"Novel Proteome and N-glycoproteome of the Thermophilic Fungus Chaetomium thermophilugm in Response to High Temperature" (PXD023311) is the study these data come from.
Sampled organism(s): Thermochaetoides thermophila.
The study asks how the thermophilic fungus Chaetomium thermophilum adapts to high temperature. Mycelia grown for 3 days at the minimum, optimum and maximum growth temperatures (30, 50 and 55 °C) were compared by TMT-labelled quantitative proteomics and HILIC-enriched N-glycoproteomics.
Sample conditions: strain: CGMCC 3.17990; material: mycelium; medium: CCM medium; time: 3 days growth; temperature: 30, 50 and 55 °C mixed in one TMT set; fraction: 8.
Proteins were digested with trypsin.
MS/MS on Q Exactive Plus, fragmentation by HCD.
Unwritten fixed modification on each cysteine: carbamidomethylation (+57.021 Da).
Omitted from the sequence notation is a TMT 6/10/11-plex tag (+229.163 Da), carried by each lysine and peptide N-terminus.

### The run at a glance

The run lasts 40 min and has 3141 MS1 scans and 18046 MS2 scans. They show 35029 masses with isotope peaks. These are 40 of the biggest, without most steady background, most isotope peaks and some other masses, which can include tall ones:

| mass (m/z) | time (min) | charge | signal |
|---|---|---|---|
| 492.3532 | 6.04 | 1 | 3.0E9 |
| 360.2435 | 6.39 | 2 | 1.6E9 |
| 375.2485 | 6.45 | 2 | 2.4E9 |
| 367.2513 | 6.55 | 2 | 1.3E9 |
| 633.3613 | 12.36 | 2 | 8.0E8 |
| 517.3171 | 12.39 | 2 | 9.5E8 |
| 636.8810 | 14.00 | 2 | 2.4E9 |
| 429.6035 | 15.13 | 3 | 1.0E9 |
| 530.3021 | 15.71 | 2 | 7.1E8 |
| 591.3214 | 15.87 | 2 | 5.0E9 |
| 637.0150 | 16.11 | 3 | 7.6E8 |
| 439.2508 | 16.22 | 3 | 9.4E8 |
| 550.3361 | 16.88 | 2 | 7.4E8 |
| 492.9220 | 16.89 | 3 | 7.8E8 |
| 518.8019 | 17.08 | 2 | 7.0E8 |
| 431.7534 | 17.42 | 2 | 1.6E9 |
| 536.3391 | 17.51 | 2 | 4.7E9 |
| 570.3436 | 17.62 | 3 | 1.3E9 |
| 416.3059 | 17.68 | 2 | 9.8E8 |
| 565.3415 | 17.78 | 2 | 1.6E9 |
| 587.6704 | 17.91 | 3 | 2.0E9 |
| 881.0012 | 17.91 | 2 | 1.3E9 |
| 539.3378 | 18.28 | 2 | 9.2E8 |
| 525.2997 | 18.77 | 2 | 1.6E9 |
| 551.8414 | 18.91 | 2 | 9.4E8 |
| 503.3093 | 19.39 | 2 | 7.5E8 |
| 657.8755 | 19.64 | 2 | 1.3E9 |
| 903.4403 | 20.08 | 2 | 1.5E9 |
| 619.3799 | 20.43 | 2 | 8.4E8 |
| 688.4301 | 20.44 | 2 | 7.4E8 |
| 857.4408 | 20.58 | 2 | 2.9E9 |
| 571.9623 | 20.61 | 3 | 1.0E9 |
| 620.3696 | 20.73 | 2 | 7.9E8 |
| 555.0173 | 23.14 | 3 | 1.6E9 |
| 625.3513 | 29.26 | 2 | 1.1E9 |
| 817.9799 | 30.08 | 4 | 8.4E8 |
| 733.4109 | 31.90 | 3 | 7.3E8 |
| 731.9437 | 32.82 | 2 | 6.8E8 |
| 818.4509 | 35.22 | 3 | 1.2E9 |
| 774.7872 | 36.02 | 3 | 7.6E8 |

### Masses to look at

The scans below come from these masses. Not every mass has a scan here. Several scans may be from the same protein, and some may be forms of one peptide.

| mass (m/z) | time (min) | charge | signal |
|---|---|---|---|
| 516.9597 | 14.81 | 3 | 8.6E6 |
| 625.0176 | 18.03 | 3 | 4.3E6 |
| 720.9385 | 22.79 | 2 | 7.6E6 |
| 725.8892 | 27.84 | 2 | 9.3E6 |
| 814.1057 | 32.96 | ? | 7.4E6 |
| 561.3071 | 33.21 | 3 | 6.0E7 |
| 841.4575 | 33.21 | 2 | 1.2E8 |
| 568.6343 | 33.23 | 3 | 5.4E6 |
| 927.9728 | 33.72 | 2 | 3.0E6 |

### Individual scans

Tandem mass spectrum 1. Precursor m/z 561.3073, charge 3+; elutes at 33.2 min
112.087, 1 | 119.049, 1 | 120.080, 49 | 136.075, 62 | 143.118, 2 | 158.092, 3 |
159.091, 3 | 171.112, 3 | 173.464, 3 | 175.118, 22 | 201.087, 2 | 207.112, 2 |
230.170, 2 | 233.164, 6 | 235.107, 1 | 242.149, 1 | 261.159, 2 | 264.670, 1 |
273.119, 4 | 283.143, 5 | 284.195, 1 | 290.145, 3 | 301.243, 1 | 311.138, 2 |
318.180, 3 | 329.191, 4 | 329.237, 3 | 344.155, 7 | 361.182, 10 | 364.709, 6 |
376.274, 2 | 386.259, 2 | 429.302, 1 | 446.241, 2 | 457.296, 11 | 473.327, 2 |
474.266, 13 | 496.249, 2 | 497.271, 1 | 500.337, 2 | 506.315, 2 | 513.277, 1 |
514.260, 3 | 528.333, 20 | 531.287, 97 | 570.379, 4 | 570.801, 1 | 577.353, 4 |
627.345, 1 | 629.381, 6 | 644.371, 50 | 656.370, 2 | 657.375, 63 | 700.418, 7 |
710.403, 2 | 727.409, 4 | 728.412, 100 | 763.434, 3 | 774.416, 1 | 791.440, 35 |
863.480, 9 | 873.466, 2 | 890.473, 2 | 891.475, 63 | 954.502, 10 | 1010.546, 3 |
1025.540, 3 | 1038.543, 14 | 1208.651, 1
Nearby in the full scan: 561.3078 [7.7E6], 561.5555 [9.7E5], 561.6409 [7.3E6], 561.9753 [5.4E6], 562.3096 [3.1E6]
Identified fragments: 175.118 (y1); 290.145 (y2); 361.182 (y3); 474.266 (y4); 531.287 (y5); 644.371 (y6); 791.440 (y7); 954.502 (y8); 1025.540 (y9); 513.277 (y9++); 329.237 (b1); 386.259 (b2); 457.296 (b3); 528.333 (b4); 657.375 (b5); 728.412 (b6); 891.475 (b7); 1038.543 (b8); 1208.651 (b10); 158.092 (y1-NH3); 273.119 (y2-NH3); 344.155 (y3-NH3); 514.260 (y5-NH3); 627.345 (y6-NH3); 774.416 (y7-NH3); 710.403 (b6-H2O); 873.466 (b7-H2O); 301.243 (a1); 429.302 (a3); 500.337 (a4); 629.381 (a5); 700.418 (a6); 863.480 (a7); 1010.546 (a8); 143.118 (internal-LG-CO); 171.112 (internal-LG); 201.087 (internal-AE); 207.112 (internal-AY-CO); 233.164 (internal-FL-CO); 235.107 (internal-AY); 242.149 (internal-GIA); 261.159 (internal-FL); 283.143 (internal-YF-CO); 284.195 (internal-LGI); 311.138 (internal-YF); 318.180 (internal-FLG); 112.087 (immonium R-NH3); 120.080 (immonium F); 136.075 (immonium Y); 230.170 (tag ion)
Top candidate: VGAAEAYFLGIADR, probability 0.99

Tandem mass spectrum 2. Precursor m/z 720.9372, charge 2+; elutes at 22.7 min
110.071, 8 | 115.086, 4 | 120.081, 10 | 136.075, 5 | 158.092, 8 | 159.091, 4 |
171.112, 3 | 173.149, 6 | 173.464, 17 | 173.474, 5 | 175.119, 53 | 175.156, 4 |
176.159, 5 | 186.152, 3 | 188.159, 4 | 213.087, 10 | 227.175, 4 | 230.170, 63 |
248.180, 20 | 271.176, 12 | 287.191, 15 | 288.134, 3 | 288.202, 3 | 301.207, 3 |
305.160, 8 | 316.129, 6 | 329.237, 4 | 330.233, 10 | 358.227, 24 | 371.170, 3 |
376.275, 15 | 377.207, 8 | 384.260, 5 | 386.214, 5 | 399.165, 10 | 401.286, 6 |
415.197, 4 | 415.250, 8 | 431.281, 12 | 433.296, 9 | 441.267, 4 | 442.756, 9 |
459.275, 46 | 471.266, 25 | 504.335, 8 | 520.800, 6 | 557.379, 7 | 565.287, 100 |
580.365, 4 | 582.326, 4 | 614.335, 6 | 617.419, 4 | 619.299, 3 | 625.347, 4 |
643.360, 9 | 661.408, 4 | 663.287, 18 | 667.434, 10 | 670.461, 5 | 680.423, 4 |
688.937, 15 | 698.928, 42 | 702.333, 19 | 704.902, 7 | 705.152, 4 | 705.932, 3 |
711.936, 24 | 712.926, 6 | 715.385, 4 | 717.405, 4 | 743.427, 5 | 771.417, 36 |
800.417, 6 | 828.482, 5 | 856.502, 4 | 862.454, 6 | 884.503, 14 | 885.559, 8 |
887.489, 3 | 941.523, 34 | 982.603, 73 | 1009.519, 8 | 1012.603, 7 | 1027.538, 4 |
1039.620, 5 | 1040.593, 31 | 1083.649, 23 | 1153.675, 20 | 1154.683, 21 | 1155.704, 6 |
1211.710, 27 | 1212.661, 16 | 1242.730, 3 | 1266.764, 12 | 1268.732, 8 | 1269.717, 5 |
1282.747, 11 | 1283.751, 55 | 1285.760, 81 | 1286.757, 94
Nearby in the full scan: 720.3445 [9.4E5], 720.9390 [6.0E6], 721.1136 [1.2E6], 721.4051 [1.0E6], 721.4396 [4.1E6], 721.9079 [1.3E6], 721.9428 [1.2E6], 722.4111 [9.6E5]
Identified fragments: 175.119 (y1); 288.202 (y2); 401.286 (y3); 557.379 (y5); 670.461 (y6); 982.603 (y9); 1083.649 (y10); 1154.683 (y11); 287.191 (b1); 358.227 (b2); 459.275 (b3); 643.360 (b5); 771.417 (b6); 884.503 (b7); 941.523 (b8); 1040.593 (b9); 1153.675 (b10); 1266.764 (b11); 158.092 (y1-NH3); 271.176 (y2-NH3); 384.260 (y3-NH3); 441.267 (b3-H2O); 625.347 (b5-H2O); 330.233 (a2); 431.281 (a3); 743.427 (a6); 856.502 (a7); 1012.603 (a9); 711.936 (parent-H2O++); 582.326 (internal-PSQIGV); 230.170 (tag ion)
Top candidate: GATPSQIGVILR, probability 0.99

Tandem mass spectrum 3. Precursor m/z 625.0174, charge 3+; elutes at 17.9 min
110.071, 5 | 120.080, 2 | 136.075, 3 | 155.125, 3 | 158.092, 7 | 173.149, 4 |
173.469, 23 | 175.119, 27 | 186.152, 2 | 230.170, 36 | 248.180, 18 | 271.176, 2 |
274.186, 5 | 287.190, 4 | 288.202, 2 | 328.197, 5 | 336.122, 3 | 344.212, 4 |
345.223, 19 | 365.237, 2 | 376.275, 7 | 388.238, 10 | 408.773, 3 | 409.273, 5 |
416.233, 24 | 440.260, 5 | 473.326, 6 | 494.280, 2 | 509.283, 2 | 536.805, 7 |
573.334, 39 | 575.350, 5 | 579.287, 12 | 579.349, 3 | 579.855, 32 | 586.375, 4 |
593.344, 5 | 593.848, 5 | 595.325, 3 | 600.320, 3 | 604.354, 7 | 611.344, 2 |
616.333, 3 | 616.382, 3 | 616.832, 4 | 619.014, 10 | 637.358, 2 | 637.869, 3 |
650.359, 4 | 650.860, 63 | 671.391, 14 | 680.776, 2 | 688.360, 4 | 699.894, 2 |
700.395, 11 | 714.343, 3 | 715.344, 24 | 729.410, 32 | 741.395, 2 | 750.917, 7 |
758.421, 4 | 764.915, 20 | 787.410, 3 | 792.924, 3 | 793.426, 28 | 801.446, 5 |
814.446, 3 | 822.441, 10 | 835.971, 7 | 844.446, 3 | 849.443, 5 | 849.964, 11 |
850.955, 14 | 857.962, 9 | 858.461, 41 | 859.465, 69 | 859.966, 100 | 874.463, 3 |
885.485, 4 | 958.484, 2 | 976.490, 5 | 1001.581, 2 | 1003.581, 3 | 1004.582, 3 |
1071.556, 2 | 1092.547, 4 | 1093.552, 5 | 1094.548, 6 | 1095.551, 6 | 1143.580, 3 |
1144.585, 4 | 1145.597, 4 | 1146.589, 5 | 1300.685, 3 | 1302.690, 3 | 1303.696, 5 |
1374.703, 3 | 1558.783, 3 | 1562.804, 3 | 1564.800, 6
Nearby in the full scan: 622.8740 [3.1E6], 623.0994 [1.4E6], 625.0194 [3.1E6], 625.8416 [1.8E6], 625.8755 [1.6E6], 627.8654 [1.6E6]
Identified fragments: 175.119 (y1); 288.202 (y2); 345.223 (y3); 573.334 (y5); 688.360 (y6); 801.446 (y7); 579.855 (y8++); 729.410 (y11++); 287.190 (b1); 416.233 (b2); 600.320 (b4); 715.344 (b5); 536.805 (b6++); 593.344 (b7++); 650.860 (b8++); 700.395 (b9++); 764.915 (b10++); 793.426 (b11++); 849.964 (b12++); 158.092 (y1-NH3); 271.176 (y2-NH3); 328.197 (y3-NH3); 388.238 (a2); 619.014 (parent-H2O+++); 586.375 (internal-DKI); 885.485 (internal-PSDKID); 230.170 (tag ion); 593.848 (b7++ iso1)
Top candidate: GEPSDKIDVEGLR, probability 0.99

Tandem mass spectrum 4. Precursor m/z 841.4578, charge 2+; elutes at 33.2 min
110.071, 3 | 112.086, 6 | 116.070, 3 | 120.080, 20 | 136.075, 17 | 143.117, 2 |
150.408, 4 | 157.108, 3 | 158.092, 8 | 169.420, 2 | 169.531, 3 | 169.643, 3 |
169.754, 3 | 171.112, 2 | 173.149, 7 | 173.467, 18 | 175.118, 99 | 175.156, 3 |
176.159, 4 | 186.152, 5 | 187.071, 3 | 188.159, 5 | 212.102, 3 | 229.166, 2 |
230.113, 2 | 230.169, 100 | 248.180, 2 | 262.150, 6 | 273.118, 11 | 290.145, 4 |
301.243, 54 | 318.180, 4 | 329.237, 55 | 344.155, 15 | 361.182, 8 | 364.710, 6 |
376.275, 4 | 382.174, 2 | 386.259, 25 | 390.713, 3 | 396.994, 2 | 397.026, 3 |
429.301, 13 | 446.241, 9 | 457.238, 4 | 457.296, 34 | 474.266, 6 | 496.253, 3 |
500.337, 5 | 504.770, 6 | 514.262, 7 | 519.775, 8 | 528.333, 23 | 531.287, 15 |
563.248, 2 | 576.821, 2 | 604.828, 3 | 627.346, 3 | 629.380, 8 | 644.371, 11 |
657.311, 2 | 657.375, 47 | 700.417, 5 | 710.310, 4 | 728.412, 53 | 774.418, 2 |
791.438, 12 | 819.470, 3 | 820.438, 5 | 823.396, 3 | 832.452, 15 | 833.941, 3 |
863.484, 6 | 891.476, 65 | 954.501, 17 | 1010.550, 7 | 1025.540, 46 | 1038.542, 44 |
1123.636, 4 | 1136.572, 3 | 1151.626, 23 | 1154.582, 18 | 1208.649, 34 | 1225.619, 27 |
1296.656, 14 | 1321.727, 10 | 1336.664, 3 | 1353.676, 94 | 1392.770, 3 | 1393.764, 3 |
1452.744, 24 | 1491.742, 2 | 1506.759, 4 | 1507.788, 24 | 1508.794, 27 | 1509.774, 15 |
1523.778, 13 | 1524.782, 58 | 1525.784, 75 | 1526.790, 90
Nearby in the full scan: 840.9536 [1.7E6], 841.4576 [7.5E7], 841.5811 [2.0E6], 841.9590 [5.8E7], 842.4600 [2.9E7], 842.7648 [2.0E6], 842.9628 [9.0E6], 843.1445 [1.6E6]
Same neutral mass as scan 1, at another charge and at about the same time. Recurring here: scan 1's y2, y3, y4, y5, y6, y7, y8 and y9.
Identified fragments: 175.118 (y1); 290.145 (y2); 361.182 (y3); 474.266 (y4); 531.287 (y5); 644.371 (y6); 791.438 (y7); 954.501 (y8); 1025.540 (y9); 1154.582 (y10); 1225.619 (y11); 1296.656 (y12); 1353.676 (y13); 329.237 (b1); 386.259 (b2); 457.296 (b3); 528.333 (b4); 657.375 (b5); 728.412 (b6); 891.476 (b7); 1038.542 (b8); 1151.626 (b9); 1208.649 (b10); 1321.727 (b11); 1392.770 (b12); 1507.788 (b13); 157.108 (y1-H2O); 158.092 (y1-NH3); 273.118 (y2-NH3); 344.155 (y3-NH3); 457.238 (y4-NH3); 514.262 (y5-NH3); 627.346 (y6-NH3); 774.418 (y7-NH3); 1136.572 (y10-H2O); 301.243 (a1); 429.301 (a3); 500.337 (a4); 629.380 (a5); 700.417 (a6); 863.484 (a7); 1010.550 (a8); 1123.636 (a9); 832.452 (parent-H2O++); 143.117 (internal-LG-CO); 171.112 (internal-LG); 187.071 (internal-AD); 318.180 (internal-FLG); 382.174 (internal-AYF); 112.086 (immonium R-NH3); 120.080 (immonium F); 136.075 (immonium Y); 230.169 (tag ion); 1393.764 (b12 iso1); 1508.794 (b13 iso1)
Top candidate: VGAAEAYFLGIADR, probability 0.99

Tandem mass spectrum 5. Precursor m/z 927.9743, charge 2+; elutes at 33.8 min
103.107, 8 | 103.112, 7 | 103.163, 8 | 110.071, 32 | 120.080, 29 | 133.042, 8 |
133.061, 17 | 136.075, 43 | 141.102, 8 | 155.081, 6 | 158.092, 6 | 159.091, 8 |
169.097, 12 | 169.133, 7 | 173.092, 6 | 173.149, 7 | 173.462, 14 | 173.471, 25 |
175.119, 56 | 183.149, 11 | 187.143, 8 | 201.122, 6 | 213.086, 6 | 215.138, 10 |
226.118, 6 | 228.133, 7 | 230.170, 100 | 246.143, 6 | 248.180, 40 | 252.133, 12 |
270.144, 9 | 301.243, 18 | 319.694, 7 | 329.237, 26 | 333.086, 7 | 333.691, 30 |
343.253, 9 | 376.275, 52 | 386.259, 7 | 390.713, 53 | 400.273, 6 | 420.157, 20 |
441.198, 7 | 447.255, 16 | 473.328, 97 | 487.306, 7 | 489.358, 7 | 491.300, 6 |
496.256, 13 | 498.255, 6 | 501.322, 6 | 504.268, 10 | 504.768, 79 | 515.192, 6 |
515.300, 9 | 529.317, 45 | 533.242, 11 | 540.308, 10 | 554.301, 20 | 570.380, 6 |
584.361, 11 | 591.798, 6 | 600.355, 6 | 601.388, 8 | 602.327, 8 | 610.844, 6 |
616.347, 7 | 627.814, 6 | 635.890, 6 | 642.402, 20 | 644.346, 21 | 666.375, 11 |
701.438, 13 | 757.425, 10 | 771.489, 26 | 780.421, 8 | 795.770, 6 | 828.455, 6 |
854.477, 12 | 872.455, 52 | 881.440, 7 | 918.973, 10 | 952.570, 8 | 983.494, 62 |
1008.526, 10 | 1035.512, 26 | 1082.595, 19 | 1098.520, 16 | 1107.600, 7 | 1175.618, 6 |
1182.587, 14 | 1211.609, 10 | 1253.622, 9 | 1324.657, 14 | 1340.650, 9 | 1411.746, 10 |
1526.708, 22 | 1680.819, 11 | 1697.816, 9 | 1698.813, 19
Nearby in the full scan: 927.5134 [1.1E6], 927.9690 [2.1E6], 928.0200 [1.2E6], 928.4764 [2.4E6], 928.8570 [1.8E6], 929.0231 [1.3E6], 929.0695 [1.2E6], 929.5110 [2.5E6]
Identified fragments: 175.119 (y1); 602.327 (y5); 983.494 (y8); 1098.520 (y9); 1211.609 (y10); 1340.650 (y11); 1526.708 (y13); 329.237 (b1); 386.259 (b2); 515.300 (b3); 644.346 (b4); 757.425 (b5); 872.455 (b6); 1035.512 (b7); 1182.587 (b8); 1253.622 (b9); 1324.657 (b10); 1680.819 (b13); 158.092 (y1-NH3); 301.243 (a1); 487.306 (a3); 616.347 (a4); 918.973 (parent-H2O++); 120.080 (immonium F); 136.075 (immonium Y); 230.170 (tag ion)
Top candidate: VGEEIDYFAAQLDR, probability 0.99

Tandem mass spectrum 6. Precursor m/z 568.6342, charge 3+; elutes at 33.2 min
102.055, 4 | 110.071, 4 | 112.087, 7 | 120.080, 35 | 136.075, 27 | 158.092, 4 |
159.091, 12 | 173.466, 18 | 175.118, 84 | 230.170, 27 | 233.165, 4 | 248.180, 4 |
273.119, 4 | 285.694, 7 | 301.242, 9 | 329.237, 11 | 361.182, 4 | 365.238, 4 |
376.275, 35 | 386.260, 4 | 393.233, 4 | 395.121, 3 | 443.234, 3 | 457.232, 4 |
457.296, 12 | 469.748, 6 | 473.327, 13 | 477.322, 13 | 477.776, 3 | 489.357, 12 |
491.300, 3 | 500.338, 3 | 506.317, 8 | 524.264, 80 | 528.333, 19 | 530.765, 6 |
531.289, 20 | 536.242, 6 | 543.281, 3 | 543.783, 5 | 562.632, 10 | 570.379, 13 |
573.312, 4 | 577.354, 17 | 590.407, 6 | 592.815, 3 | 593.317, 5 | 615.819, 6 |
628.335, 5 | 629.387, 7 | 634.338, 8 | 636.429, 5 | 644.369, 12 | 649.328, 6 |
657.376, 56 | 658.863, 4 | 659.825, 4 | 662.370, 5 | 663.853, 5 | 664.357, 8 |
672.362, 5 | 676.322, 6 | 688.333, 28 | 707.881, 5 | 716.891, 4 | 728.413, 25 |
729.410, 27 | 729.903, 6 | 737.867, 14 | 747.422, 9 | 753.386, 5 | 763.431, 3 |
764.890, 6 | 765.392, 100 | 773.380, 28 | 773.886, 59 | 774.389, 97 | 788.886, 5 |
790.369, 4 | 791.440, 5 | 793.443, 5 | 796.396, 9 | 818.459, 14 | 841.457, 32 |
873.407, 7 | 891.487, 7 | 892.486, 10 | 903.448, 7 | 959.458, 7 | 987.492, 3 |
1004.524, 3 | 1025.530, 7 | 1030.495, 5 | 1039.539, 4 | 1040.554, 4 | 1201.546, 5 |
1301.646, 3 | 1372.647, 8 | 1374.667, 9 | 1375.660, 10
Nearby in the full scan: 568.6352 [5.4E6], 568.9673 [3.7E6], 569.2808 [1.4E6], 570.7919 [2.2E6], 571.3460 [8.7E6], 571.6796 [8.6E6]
Identified fragments: no ion series assigned
Top candidate: unassigned

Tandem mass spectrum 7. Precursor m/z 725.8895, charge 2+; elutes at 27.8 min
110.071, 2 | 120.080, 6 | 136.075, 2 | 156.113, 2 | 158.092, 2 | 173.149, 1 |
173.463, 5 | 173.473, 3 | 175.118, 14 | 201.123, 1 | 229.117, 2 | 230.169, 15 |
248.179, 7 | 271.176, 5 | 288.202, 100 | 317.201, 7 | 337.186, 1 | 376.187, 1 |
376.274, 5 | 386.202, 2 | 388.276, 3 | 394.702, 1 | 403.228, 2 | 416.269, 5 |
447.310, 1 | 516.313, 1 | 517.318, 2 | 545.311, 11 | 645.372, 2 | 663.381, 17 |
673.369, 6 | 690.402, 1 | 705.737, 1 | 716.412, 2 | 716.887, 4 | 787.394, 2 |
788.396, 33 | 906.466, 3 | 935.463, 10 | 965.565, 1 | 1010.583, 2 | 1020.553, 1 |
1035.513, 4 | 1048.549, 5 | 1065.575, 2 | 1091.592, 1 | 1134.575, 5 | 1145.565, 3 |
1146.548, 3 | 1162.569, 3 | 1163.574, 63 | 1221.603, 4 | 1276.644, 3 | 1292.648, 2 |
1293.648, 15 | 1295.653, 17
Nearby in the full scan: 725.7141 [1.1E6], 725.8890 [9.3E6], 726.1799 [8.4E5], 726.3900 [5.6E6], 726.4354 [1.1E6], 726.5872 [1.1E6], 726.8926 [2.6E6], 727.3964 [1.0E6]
Identified fragments: 175.118 (y1); 288.202 (y2); 403.228 (y3); 516.313 (y4); 663.381 (y5); 906.466 (y7); 1035.513 (y8); 1134.575 (y9); 317.201 (b1); 416.269 (b2); 545.311 (b3); 673.369 (b4); 788.396 (b5); 935.463 (b6); 1048.549 (b7); 1163.574 (b8); 158.092 (y1-NH3); 271.176 (y2-NH3); 386.202 (y3-NH3); 645.372 (y5-H2O); 1145.565 (b8-H2O); 1146.548 (b8-NH3); 388.276 (a2); 517.318 (a3); 1020.553 (a7); 716.887 (parent-H2O++); 201.123 (internal-VE-CO); 229.117 (internal-VE); 376.187 (internal-DFL); 120.080 (immonium F); 230.169 (tag ion)
Top candidate: SVEQDFLDIR, probability 0.99

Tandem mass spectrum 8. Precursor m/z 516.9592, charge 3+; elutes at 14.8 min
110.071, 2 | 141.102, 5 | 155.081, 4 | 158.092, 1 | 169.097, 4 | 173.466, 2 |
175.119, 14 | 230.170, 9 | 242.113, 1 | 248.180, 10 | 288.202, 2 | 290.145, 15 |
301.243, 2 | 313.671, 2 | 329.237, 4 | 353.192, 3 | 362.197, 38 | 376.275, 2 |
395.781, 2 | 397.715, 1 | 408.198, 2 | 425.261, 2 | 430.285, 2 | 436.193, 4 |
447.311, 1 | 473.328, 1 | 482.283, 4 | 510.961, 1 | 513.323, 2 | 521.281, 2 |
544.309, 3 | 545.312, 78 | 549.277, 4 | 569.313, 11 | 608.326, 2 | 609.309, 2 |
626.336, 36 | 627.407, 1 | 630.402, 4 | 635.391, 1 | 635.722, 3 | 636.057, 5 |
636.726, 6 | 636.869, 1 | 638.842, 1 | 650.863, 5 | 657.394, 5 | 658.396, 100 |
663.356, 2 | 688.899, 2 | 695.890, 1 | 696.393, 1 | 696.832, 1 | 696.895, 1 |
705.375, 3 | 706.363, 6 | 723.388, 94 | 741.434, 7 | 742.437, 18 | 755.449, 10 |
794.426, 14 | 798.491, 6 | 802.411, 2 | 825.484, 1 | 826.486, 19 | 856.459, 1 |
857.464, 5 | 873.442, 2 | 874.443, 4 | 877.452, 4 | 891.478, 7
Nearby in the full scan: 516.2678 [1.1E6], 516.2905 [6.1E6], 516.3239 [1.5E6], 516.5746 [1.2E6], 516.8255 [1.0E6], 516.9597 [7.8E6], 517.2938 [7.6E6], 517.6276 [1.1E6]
Identified fragments: 175.119 (y1); 288.202 (y2); 425.261 (y3); 482.283 (y4); 569.313 (y5); 626.336 (y6); 313.671 (y6++); 723.388 (y7); 362.197 (y7++); 794.426 (y8); 397.715 (y8++); 891.478 (y9); 329.237 (b1); 430.285 (b2); 545.312 (b3); 658.396 (b4); 755.449 (b5); 826.486 (b6); 158.092 (y1-NH3); 608.326 (y6-H2O); 609.309 (y6-NH3); 705.375 (y7-H2O); 706.363 (y7-NH3); 353.192 (y7-H2O++); 874.443 (y9-NH3); 301.243 (a1); 630.402 (a4); 798.491 (a6); 510.961 (parent-H2O+++); 141.102 (internal-PA-CO); 155.081 (internal-PG); 169.097 (internal-PA); 242.113 (internal-PGS); 436.193 (internal-PGSGH); 549.277 (internal-PGSGHI); 110.071 (immonium H); 230.170 (tag ion)
Top candidate: VTDLPAPGSGHIR, probability 0.99

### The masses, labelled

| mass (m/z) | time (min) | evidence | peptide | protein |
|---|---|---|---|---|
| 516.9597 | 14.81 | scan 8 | VTDLPAPGSGHIR | Uncharacterized protein (G0S2X0) |
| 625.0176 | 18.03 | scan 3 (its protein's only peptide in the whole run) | GEPSDKIDVEGLR | HT_0061110 (rests on one peptide) |
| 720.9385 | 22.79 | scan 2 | GATPSQIGVILR | 40S ribosomal protein S13-like protein (G0RZM9) |
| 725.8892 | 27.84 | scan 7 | SVEQDFLDIR | NUP84 |
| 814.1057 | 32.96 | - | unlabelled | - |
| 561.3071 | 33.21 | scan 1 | VGAAEAYFLGIADR | Uncharacterized protein (G0S2X0) |
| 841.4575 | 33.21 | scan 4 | VGAAEAYFLGIADR | Uncharacterized protein (G0S2X0) |
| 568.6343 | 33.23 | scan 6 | unlabelled | - |
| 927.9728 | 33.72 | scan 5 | VGEEIDYFAAQLDR | NUP84 |

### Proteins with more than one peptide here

- Scans 1, 4 and 8: 2 peptides of Uncharacterized protein (CTHT_0018780, G0S2X0, Chaetomium thermophilum). These scans cover residues 51-63 and 243-256 of its 485 residues.
- Scans 5 and 7: 2 peptides of Nucleoporin NUP84 (NUP84, G0SER9, Chaetomium thermophilum). These scans cover residues 44-57 and 840-849 of its 948 residues.